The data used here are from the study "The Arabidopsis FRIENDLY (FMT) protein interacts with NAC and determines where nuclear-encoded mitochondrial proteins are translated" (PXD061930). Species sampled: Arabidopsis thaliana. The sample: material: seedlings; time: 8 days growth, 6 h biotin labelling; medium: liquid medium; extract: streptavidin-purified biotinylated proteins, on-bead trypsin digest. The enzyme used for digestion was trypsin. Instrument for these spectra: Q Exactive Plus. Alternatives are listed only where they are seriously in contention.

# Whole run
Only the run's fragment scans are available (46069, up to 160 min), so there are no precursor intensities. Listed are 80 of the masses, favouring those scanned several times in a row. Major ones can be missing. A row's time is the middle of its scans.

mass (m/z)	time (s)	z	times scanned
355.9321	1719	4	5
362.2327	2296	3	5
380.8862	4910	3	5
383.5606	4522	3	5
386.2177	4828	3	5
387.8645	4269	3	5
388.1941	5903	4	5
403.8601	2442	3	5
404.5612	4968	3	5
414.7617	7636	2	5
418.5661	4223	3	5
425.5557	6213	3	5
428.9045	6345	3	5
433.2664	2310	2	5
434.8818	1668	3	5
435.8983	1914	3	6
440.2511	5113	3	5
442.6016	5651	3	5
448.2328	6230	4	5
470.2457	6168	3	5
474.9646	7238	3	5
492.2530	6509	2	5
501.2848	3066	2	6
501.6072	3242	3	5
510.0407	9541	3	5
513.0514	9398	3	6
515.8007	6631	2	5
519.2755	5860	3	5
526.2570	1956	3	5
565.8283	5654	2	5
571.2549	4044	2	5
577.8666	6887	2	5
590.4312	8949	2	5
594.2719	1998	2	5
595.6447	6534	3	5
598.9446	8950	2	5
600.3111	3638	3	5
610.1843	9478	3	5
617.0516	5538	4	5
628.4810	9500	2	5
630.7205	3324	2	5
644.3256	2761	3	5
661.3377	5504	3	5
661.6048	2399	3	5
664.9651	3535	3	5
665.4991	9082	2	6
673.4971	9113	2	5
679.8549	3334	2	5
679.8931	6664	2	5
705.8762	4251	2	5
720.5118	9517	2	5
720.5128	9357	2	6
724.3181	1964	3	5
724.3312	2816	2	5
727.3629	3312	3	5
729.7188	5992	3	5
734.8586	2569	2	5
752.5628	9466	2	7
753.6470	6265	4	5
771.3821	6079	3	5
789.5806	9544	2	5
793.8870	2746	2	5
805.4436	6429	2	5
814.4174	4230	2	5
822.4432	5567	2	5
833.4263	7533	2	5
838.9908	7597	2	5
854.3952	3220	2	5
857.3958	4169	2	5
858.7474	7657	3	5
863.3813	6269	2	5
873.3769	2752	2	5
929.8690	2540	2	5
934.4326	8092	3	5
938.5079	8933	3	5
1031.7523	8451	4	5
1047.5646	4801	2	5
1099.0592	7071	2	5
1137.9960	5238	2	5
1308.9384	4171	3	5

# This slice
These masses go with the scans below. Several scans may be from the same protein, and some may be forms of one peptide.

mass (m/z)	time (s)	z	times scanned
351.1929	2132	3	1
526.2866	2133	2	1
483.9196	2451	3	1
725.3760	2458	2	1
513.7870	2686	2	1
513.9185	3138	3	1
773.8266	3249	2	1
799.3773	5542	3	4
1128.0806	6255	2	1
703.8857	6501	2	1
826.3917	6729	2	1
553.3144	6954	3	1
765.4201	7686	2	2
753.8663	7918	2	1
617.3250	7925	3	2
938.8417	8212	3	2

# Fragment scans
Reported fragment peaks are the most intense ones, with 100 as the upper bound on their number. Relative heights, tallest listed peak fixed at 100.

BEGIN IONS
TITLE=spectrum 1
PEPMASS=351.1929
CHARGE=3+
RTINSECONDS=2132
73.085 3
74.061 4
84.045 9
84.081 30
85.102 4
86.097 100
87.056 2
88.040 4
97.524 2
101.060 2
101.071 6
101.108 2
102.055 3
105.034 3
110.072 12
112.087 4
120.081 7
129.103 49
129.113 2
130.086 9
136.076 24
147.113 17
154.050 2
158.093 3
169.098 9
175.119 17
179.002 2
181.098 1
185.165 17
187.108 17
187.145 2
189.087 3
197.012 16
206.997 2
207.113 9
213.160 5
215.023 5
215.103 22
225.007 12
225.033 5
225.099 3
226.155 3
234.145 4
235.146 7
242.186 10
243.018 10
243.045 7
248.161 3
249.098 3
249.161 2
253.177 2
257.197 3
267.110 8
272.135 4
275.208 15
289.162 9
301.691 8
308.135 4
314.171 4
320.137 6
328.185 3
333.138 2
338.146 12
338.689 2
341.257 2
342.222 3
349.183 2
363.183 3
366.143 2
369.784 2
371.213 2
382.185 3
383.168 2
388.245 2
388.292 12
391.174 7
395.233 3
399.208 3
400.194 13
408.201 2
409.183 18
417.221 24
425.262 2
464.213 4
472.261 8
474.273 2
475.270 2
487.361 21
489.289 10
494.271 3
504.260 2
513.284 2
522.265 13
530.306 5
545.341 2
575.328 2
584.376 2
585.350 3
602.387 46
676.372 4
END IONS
Ions assigned: y(1) +R at 175.119 | y(2) +N at 289.162 | y(3) +Q at 417.221 | y(4) +L at 530.306 | b(2) +EH at 267.110 | b(3) +A at 338.146 | b(4) +A at 409.183 | b(5) +I at 522.265 | y(1)-NH3 at 158.093 | y(2)-NH3 at 272.135 | y(3)-H2O at 399.208 | y(3)-NH3 at 400.194 | y(4)-NH3 at 513.284 | b(2)-H2O at 249.098 | b(3)-H2O at 320.137 | b(4)-H2O at 391.174 | b(5)-H2O at 504.260 | a(1) at 102.055 | a(5) at 494.271 | imm(E-H2O) at 84.045 | imm(L/I) at 86.097 | imm(N) at 87.056 | imm(Q) at 101.071 | imm(H) at 110.072 | imm(R-NH3) at 112.087 | imm(R) at 129.113
Possible identities: {"EHAAILQNR": "almost certain"}

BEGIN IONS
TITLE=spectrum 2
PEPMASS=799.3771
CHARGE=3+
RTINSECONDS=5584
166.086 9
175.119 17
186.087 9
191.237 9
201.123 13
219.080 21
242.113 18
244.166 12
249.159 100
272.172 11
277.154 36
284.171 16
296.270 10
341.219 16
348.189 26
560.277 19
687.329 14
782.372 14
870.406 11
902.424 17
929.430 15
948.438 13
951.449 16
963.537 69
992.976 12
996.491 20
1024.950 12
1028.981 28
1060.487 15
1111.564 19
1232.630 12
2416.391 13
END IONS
Ions assigned: nothing assigned
Possible identities: no reliable match

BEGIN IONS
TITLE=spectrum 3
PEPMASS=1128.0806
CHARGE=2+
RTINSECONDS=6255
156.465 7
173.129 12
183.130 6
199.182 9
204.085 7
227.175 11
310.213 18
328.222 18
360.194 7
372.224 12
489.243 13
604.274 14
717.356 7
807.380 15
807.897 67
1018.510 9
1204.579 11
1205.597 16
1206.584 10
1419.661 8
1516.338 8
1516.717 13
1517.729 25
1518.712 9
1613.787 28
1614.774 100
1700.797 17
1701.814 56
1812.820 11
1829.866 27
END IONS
Ions assigned: y(3) +ANR at 360.194 | y(4) +E at 489.243 | y(5) +D at 604.274 | y(6) +I at 717.356 | y(9) +TSL at 1018.510 | y(11) +GE at 1204.579 | y(13) +SQ at 1419.661 | y(14) +P at 1516.717 | y(15) +P at 1613.787 | y(15)++ at 807.380 | y(16) +S at 1700.797 | b(2) +LL at 227.175 | b(3) +T at 328.222 | b(3)-H2O at 310.213 | a(2) at 199.182
Possible identities: {"LLTVQSPPSQGETSLIDEANR": "almost certain"}

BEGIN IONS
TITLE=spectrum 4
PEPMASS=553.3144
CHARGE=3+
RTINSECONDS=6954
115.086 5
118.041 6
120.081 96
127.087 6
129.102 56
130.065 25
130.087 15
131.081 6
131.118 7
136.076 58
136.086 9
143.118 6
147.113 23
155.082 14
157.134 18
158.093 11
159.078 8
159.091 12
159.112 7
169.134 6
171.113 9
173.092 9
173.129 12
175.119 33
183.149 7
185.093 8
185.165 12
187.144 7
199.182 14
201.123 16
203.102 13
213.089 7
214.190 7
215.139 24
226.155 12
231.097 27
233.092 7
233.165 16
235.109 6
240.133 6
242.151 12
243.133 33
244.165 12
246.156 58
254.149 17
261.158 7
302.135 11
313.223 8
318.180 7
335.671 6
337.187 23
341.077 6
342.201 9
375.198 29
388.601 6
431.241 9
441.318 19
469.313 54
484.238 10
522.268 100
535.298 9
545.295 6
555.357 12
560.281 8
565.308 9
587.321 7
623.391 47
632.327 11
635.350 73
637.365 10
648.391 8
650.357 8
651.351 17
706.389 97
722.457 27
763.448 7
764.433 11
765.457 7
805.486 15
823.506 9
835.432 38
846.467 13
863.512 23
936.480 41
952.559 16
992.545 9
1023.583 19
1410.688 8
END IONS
Ions assigned: y(1) +R at 175.119 | y(2) +A at 246.156 | y(3) +E at 375.198 | y(4) +F at 522.268 | y(5) +L at 635.350 | y(5)++ at 318.180 | y(6) +A at 706.389 | y(7) +E at 835.432 | y(8) +T at 936.480 | b(3) +KIA at 313.223 | b(5) +GV at 469.313 | b(7) +PG at 623.391 | b(8) +V at 722.457 | b(9) +T at 823.506 | b(11) +EA at 1023.583 | y(1)-NH3 at 158.093 | b(5)-H2O++ at 226.155 | b(9)-H2O at 805.486 | a(2) at 214.190 | a(5) at 441.318 | int(PG-CO) at 127.087 | int(PG) at 155.082 | int(VT-CO) at 173.129 | int(VT) at 201.123 | int(TE-CO) at 203.102 | int(TE-H2O) at 213.089 | int(TE) at 231.097 | int(LF-CO) at 233.165 | int(IAG) at 242.151 | int(GVP) at 254.149 | int(LF) at 261.158 | int(TEA) at 302.135 | int(PGVTE) at 484.238 | imm(F) at 120.081
Possible identities: {"KIAGVPGVTEALFEAR": "almost certain"}

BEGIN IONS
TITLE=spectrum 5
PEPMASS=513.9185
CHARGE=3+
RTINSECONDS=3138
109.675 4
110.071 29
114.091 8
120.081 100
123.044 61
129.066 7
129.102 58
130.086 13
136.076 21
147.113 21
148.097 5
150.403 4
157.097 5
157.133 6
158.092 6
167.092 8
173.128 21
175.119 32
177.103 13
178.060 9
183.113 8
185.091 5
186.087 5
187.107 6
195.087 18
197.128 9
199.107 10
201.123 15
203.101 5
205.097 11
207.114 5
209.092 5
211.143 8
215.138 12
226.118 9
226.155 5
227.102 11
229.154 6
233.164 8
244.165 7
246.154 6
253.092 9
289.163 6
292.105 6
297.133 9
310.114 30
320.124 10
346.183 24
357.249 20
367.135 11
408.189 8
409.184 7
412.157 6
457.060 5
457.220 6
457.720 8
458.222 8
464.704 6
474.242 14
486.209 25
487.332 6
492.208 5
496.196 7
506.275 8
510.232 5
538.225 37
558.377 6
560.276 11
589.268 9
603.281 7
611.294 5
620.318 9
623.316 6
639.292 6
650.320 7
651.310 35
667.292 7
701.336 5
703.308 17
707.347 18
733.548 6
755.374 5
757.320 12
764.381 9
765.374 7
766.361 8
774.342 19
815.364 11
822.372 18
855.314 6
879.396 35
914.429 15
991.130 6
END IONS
Ions assigned: nothing assigned
Possible identities: no peptide assigned

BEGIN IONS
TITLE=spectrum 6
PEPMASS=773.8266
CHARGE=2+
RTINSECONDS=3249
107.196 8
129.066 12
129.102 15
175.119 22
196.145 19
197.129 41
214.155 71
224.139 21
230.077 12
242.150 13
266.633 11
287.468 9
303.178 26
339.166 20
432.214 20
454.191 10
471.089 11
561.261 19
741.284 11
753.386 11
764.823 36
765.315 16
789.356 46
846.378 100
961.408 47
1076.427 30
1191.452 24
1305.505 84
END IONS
Ions assigned: y(1) +R at 175.119 | y(2) +Q at 303.178 | y(3) +E at 432.214 | y(4) +E at 561.261 | y(6) +PM at 789.356 | y(7) +G at 846.378 | y(8) +D at 961.408 | y(9) +D at 1076.427 | y(10) +D at 1191.452 | y(11) +N at 1305.505 | b(2) +QI at 242.150 | b(2)-H2O at 224.139 | b(3)-NH3 at 339.166 | b(4)-NH3 at 454.191 | a(2) at 214.155 | precursor-H2O++ at 764.823 | precursor-NH3++ at 765.315 | int(ND) at 230.077
Possible identities: {"QINDDDGPMEEQR": "almost certain"}

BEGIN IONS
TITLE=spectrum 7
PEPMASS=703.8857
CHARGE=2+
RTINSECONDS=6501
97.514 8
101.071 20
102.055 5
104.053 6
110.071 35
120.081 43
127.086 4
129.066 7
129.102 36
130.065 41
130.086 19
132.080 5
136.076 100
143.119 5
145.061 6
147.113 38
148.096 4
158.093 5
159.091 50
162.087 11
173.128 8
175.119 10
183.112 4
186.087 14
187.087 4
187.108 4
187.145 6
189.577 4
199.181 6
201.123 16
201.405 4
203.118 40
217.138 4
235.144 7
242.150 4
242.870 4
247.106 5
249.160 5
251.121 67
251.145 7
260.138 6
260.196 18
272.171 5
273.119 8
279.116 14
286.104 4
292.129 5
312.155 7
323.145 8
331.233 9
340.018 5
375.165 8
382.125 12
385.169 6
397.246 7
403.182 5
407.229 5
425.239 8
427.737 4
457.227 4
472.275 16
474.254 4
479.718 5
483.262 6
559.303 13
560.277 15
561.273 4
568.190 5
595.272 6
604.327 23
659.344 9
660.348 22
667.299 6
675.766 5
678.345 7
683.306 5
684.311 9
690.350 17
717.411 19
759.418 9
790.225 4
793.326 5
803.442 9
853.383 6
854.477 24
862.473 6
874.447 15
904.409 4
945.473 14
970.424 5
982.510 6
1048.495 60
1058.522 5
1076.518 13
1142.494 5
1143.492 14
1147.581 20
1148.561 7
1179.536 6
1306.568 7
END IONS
Ions assigned: y(1) +K at 147.113 | y(2) +L at 260.196 | y(3) +A at 331.233 | y(6) +GSE at 604.327 | y(7) +L at 717.411 | y(8) +H at 854.477 | y(8)++ at 427.737 | b(3) +[Gln->pyro-Glu]-QIS at 312.155 | b(4) +L at 425.239 | b(6) +QH at 690.350 | b(7) +L at 803.442 | b(9)++ +GS at 474.254 | b(10) +E at 1076.518 | b(11) +A at 1147.581 | y(1)-H2O at 129.102 | y(1)-NH3 at 130.086 | y(9)-NH3++ at 483.262 | b(4)-H2O at 407.229 | b(10)-H2O at 1058.522 | a(4) at 397.246 | imm(Q) at 101.071 | imm(E) at 102.055 | imm(H) at 110.071
Possible identities: {"[Gln->pyro-Glu]-QISLQHLGSEALK": "almost certain"}

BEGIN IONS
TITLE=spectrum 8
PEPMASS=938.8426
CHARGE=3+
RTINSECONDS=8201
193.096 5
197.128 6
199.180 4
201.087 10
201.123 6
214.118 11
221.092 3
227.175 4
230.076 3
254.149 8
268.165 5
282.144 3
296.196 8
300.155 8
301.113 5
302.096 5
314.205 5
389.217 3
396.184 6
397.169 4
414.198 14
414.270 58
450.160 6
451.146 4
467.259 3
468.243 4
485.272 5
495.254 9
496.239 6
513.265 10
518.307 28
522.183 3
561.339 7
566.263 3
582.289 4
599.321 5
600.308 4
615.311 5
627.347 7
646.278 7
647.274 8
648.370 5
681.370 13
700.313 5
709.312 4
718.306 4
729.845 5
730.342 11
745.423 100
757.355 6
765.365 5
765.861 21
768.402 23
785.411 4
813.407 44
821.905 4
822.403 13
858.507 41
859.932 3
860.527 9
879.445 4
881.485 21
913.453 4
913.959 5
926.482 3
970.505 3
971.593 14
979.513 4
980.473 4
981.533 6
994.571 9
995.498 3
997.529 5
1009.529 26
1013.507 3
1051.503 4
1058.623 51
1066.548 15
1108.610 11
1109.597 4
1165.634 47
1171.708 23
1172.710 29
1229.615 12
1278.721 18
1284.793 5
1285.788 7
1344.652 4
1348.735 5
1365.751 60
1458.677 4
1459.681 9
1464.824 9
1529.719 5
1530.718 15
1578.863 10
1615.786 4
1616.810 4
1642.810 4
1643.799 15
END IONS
Ions assigned: nothing assigned
Possible identities: unknown
Some peaks fit a peptide that may have been co-isolated: ILREDGEPVGYNDALISILPSFPGIK (3+), giving b(2) at 227.175 | y(4) at 414.270 | y(5) at 561.339 | b(5) at 627.347 | y(6) at 648.370 | y(7) at 745.423 | b(7) at 813.407 | y(8) at 858.507 | y(9) at 971.593 | b(9) at 1009.529 | y(10) at 1058.623 | b(10) at 1066.548 | y(11) at 1171.708 | b(11) at 1229.615 | y(12) at 1284.793 | b(13) at 1458.677 | b(14) at 1529.719 | b(15) at 1642.810

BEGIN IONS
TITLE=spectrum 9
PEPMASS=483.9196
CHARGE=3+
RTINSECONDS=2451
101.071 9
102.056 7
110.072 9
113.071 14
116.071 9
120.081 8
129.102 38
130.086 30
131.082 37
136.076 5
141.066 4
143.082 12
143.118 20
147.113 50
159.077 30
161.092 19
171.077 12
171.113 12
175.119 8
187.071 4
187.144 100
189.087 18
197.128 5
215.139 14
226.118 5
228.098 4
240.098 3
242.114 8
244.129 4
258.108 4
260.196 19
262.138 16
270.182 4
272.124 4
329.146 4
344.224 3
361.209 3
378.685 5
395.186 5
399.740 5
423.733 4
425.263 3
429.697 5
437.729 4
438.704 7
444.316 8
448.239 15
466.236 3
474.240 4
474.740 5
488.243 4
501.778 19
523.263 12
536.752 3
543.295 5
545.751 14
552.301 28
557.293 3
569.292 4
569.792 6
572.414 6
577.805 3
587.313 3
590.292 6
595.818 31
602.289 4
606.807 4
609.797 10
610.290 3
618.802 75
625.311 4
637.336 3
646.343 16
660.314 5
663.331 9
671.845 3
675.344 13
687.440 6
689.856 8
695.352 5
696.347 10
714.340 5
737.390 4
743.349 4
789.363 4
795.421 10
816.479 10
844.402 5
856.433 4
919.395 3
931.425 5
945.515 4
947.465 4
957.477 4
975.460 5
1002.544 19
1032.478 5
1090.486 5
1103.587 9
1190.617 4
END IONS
Ions assigned: y(1) +K at 147.113 | y(2) +I at 260.196 | y(3)++ +I at 187.144 | y(4) +A at 444.316 | y(5) +K at 572.414 | y(6) +D at 687.440 | y(6)++ at 344.224 | y(7) +E at 816.479 | y(8) +E at 945.515 | y(9) +G at 1002.544 | y(9)++ at 501.778 | y(10) +T at 1103.587 | y(10)++ at 552.301 | y(11) +S at 1190.617 | y(11)++ at 595.818 | y(12)++ +T at 646.343 | y(13)++ +S at 689.856 | b(2) +AS at 159.077 | y(1)-H2O at 129.102 | y(1)-NH3 at 130.086 | y(7)-H2O++ at 399.740 | y(10)-H2O++ at 543.295 | y(12)-H2O++ at 637.336 | b(2)-H2O at 141.066 | b(3)-H2O at 242.114 | b(4)-H2O at 329.146 | a(2) at 131.082 | int(ST-CO) at 161.092 | int(ST-H2O) at 171.077 | int(GE) at 187.071 | int(ST) at 189.087 | int(DK) at 244.129 | imm(E) at 102.056
Possible identities: {"ASTSTGEEDKAIIK": "almost certain"}

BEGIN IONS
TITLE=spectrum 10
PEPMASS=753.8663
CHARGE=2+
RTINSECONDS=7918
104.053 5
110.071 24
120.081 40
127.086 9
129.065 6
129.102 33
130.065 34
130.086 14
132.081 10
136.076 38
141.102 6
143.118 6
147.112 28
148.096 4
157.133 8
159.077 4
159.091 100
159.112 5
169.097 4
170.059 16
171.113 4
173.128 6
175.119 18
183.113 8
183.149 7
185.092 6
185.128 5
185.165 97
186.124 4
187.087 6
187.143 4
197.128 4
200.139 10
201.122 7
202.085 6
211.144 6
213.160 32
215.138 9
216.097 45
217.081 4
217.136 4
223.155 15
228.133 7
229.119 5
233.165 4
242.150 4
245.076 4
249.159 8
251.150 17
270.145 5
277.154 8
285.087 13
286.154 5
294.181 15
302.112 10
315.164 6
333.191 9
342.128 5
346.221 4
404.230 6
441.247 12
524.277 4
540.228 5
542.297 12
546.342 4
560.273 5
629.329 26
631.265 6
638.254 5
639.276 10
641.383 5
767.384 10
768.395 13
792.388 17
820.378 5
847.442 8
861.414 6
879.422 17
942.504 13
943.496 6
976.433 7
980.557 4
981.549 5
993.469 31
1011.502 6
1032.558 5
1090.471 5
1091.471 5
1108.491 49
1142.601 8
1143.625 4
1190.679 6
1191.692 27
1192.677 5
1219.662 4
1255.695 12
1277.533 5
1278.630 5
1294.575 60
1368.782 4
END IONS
Ions assigned: y(1) +K at 147.112 | y(2) +F at 294.181 | y(3) +F at 441.247 | y(4) +T at 542.297 | y(5) +S at 629.329 | y(6) +Y at 792.388 | y(7) +S at 879.422 | y(8) +N at 993.469 | y(9) +D at 1108.491 | y(10) +W at 1294.575 | b(2) +LV at 213.160 | y(1)-H2O at 129.102 | y(1)-NH3 at 130.086 | y(2)-NH3 at 277.154 | y(7)-H2O at 861.414 | y(8)-NH3 at 976.433 | y(9)-H2O at 1090.471 | y(9)-NH3 at 1091.471 | y(10)-NH3 at 1277.533 | y(10)-NH3++ at 639.276 | a(2) at 185.165 | int(VW) at 286.154 | int(WD) at 302.112 | imm(F) at 120.081 | imm(Y) at 136.076 | imm(W) at 159.091
Possible identities: {"LVWDNSYSTFFK": "almost certain"}

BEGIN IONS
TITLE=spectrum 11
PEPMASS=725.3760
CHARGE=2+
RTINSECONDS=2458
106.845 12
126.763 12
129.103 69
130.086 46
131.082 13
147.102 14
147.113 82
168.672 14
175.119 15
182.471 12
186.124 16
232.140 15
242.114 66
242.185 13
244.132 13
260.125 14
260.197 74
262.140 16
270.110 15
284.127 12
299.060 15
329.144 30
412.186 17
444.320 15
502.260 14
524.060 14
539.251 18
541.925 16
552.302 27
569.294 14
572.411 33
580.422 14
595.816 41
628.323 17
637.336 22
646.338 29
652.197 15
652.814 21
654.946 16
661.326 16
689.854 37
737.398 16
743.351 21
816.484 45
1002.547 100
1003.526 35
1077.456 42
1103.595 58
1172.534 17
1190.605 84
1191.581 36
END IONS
The same neutral mass as scan 9, in a different charge state and at about the same time. Shared peaks include that scan's y(5), y(7), y(9), y(10), y(10)++, y(11)++, y(12)++ and y(13)++.
Ions assigned: y(1) +K at 147.113 | y(2) +I at 260.197 | y(4) +AI at 444.320 | y(5) +K at 572.411 | y(7) +ED at 816.484 | y(9) +GE at 1002.547 | y(10) +T at 1103.595 | y(10)++ at 552.302 | y(11)++ +S at 595.816 | y(12)++ +T at 646.338 | y(13)++ +S at 689.854 | b(3) +AST at 260.125 | b(11) at 1077.456 | y(1)-H2O at 129.103 | y(1)-NH3 at 130.086 | y(2)-H2O at 242.185 | y(12)-H2O++ at 637.336 | b(3)-H2O at 242.114 | b(4)-H2O at 329.144 | b(12)-H2O at 1172.534 | a(2) at 131.082
Possible identities: {"ASTSTGEEDKAIIK": "almost certain"}

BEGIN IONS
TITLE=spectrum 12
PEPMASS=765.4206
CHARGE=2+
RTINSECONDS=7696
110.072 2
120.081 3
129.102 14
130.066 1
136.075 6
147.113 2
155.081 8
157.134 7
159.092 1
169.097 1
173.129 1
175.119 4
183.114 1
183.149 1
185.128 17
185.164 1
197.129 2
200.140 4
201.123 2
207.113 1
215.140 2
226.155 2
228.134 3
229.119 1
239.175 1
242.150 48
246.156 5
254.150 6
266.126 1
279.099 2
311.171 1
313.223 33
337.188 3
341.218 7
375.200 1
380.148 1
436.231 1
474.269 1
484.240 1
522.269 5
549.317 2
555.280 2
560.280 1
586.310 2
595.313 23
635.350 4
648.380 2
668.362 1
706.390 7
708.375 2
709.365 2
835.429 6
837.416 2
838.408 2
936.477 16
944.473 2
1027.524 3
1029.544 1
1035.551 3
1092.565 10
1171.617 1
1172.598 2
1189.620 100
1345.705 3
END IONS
Compared with scan 4, the neutral mass is about 128.09 Da lighter. Recurring here: that scan's y(1), y(2), y(3), y(4), y(5), y(6), y(7) and y(8). Shifted by that mass: that scan's b(3) to 185.128 (b(2) here), b(5) to 341.218 (b(4) here).
Ions assigned: y(1) +R at 175.119 | y(2) +A at 246.156 | y(3) +E at 375.200 | y(4) +F at 522.269 | y(5) +L at 635.350 | y(6) +A at 706.390 | y(7) +E at 835.429 | y(8) +T at 936.477 | y(9) +V at 1035.551 | y(10) +G at 1092.565 | y(11) +P at 1189.620 | y(11)++ at 595.313 | y(13) +GV at 1345.705 | b(2) +IA at 185.128 | b(3) +G at 242.150 | b(4) +V at 341.218 | y(11)-H2O at 1171.617 | y(11)-NH3 at 1172.598 | y(11)-H2O++ at 586.310 | a(2) at 157.134 | a(4) at 313.223 | int(PG) at 155.081 | int(VT-CO) at 173.129 | int(VT-H2O) at 183.114 | int(VP) at 197.129 | int(VT) at 201.123 | int(AGV) at 228.134 | int(GVP) at 254.150 | int(GVPG) at 311.171 | int(PGVTE) at 484.240 | int(PGVTEA) at 555.280 | imm(F) at 120.081
Possible identities: {"IAGVPGVTEALFEAR": "almost certain"}

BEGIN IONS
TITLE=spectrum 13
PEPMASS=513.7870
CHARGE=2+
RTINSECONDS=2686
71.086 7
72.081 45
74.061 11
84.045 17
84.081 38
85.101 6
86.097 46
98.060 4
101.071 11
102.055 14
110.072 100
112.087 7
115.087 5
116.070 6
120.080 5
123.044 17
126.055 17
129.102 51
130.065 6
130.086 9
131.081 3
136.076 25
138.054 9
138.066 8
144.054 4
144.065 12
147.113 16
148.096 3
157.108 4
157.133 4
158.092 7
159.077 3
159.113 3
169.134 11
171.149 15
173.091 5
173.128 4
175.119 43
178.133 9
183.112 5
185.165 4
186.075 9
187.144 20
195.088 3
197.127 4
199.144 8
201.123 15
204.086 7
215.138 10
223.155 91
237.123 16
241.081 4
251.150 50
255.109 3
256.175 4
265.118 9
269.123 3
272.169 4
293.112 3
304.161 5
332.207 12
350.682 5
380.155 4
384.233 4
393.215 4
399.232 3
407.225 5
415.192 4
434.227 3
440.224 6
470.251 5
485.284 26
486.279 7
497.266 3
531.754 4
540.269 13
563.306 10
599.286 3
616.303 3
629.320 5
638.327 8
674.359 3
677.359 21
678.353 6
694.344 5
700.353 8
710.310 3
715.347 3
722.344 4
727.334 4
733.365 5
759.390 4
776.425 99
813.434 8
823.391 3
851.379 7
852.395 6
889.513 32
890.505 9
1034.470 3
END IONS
Ions assigned: y(1) +R at 175.119 | y(6) at 677.359 | y(7) +V at 776.425 | y(8) +I at 889.513 | b(2) +HI at 251.150 | y(1)-H2O at 157.108 | y(1)-NH3 at 158.092 | b(3)-H2O at 332.207 | a(2) at 223.155 | int(SL-CO) at 173.128 | int(SL-H2O) at 183.112 | int(LT-CO) at 187.144 | int(LT-H2O) at 197.127 | int(SL) at 201.123 | int(LT) at 215.138 | imm(V) at 72.081 | imm(T) at 74.061 | imm(L/I) at 86.097 | imm(H) at 110.072 | imm(R-NH3) at 112.087
Possible identities: {"HIVNSLTSR": "almost certain"}

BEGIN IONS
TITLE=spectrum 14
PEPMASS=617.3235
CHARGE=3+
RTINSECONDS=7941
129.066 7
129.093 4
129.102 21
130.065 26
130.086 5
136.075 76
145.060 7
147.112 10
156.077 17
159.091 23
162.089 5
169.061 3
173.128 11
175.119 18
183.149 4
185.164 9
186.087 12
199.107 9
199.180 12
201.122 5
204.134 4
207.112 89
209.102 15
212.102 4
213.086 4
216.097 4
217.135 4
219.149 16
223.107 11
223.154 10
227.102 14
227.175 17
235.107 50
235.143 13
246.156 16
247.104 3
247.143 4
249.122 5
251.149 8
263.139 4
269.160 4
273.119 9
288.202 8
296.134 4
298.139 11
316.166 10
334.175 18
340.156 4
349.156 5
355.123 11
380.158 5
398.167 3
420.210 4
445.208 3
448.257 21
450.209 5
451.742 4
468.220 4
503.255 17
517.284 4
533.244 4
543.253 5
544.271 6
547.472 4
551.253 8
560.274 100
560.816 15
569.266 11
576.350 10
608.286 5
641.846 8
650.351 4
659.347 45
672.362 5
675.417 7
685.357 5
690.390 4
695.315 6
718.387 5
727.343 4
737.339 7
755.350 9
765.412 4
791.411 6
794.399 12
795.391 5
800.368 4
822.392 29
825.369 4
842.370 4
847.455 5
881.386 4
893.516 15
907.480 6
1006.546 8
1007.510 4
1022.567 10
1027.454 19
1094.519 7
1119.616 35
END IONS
Ions assigned: y(1) +K at 147.112 | y(2) +G at 204.134 | y(4) +PF at 448.257 | y(5) +K at 576.350 | y(6) +V at 675.417 | y(8) +AF at 893.516 | y(9) +E at 1022.567 | y(10) +P at 1119.616 | y(11)++ +Y at 641.846 | y(12)++ +S at 685.357 | b(2) +SF at 235.107 | b(3) +V at 334.175 | y(1)-H2O at 129.102 | y(1)-NH3 at 130.086 | b(3)-H2O at 316.166 | a(2) at 207.112 | int(PEA) at 298.139 | int(FSY-H2O) at 380.158 | int(FSY) at 398.167 | int(PEAF) at 445.208 | int(PEAFV) at 544.271 | imm(Y) at 136.075
Possible identities: {"SFVFSYPEAFVKPFGK": "almost certain"}

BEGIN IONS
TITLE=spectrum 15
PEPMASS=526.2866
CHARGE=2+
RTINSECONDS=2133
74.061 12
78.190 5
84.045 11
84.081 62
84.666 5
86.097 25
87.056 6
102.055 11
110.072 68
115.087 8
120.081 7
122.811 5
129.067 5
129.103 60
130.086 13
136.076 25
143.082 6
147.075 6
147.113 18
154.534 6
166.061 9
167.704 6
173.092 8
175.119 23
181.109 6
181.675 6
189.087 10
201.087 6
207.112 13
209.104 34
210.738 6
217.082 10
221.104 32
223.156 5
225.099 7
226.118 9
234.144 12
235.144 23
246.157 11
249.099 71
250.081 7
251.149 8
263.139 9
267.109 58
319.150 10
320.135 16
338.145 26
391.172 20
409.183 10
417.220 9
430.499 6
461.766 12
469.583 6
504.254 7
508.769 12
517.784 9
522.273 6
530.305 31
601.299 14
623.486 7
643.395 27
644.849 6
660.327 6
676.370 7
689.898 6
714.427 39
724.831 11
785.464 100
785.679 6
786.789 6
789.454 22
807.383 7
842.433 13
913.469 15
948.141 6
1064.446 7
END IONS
The same neutral mass as scan 1, at another charge and at about the same time. Shared peaks include scan 1's b(2), b(3), b(4), b(5), y(1), y(3) and y(4).
Ions assigned: y(1) +R at 175.119 | y(3) +QN at 417.220 | y(4) +L at 530.305 | y(5) +I at 643.395 | y(6) +A at 714.427 | y(7) +A at 785.464 | y(8)++ +H at 461.766 | b(2) +EH at 267.109 | b(3) +A at 338.145 | b(4) +A at 409.183 | b(5) +I at 522.273 | b(2)-H2O at 249.099 | b(3)-H2O at 320.135 | b(4)-H2O at 391.172 | b(5)-H2O at 504.254 | a(1) at 102.055 | int(AA-CO) at 115.087 | int(AA) at 143.082 | int(HA-CO) at 181.109 | int(HA) at 209.104 | imm(E-H2O) at 84.045 | imm(L/I) at 86.097 | imm(N) at 87.056 | imm(H) at 110.072
Possible identities: {"EHAAILQNR": "almost certain"}

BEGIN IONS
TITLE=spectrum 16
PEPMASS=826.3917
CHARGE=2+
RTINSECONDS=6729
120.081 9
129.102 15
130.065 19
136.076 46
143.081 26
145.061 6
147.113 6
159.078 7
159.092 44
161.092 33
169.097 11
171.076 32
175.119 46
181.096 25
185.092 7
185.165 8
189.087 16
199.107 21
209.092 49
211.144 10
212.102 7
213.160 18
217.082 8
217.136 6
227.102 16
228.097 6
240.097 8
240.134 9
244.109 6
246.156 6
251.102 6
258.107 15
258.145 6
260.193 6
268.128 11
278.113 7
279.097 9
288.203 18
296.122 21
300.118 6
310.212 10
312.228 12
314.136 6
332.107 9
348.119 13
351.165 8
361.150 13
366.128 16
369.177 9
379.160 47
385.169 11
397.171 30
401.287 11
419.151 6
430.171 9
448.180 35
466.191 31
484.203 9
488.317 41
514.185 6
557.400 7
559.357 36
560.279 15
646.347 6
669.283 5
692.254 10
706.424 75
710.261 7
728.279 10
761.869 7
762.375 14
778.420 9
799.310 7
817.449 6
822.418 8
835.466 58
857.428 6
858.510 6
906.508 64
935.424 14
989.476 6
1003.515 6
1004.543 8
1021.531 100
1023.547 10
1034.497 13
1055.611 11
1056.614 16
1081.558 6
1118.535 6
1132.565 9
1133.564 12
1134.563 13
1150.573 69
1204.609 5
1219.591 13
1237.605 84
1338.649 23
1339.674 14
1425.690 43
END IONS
Ions assigned: y(1) +R at 175.119 | y(2) +L at 288.203 | y(3) +I at 401.287 | y(4) +S at 488.317 | y(5) +A at 559.357 | y(6) +F at 706.424 | y(7) +E at 835.466 | y(8) +A at 906.508 | y(9) +D at 1021.531 | y(10) +E at 1150.573 | y(11) +S at 1237.605 | y(12) +T at 1338.649 | y(13) +S at 1425.690 | y(14)++ +P at 761.869 | b(2) +EP at 227.102 | b(3) +S at 314.136 | y(7)-H2O at 817.449 | y(9)-H2O at 1003.515 | y(10)-H2O at 1132.565 | y(11)-H2O at 1219.591 | b(2)-H2O at 209.092 | b(3)-H2O at 296.122 | b(4)-H2O at 397.171 | b(5)-H2O at 484.203 | b(7)-H2O at 728.279 | b(8)-H2O at 799.310 | a(2) at 199.107 | int(AS) at 159.078 | int(ST-CO) at 161.092 | int(ST-H2O) at 171.076 | int(PS) at 185.092 | int(ST) at 189.087 | int(SE) at 217.082 | int(SED) at 332.107 | imm(F) at 120.081 | y(10)-H2O isotope at 1133.564 | y(10)-H2O 2nd isotope at 1134.563
Possible identities: {"EPSTSEDAEFASILR": "almost certain"}

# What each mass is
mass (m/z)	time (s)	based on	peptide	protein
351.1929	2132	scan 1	EHAAILQNR	CYP708A2
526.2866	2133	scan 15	EHAAILQNR	CYP708A2
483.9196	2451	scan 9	ASTSTGEEDKAIIK	REIL2
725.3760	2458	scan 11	ASTSTGEEDKAIIK	REIL2
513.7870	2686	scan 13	HIVNSLTSR	REIL2
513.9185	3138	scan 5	no label	-
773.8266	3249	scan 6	QINDDDGPMEEQR	TOPTELOMERE.1
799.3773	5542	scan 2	no label	-
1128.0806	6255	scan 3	LLTVQSPPSQGETSLIDEANR	TOPTELOMERE.1
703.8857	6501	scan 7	[Gln->pyro-Glu]-QISLQHLGSEALK	CYP708A2
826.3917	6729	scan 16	EPSTSEDAEFASILR	TOPTELOMERE.1
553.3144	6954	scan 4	KIAGVPGVTEALFEAR	REIL2
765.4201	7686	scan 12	IAGVPGVTEALFEAR	REIL2
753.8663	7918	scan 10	LVWDNSYSTFFK	TOPTELOMERE.1
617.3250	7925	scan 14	SFVFSYPEAFVKPFGK	CYP708A2
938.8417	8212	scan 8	no label	-

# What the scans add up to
- Scans 1, 7, 14 and 15: 3 peptides of Cytochrome P450 708A2 (CYP708A2, Q8L7D5). These scans cover residues 103-118, 134-146 and 314-322 of its 477 residues.
- Scans 3, 6, 10 and 16: 4 peptides of Retinal-binding protein (TOPTELOMERE.1, F4K7W6). These scans cover residues 44-64, 99-113, 227-239 and 444-455 of its 479 residues.
- Scans 4, 9, 11, 12 and 13: 4 peptides of Cytoplasmic 60S subunit biogenesis factor REI1 homolog 2 (REIL2, Q9ZQ18). These scans cover residues 35-50, 96-109 and 336-344 of its 395 residues.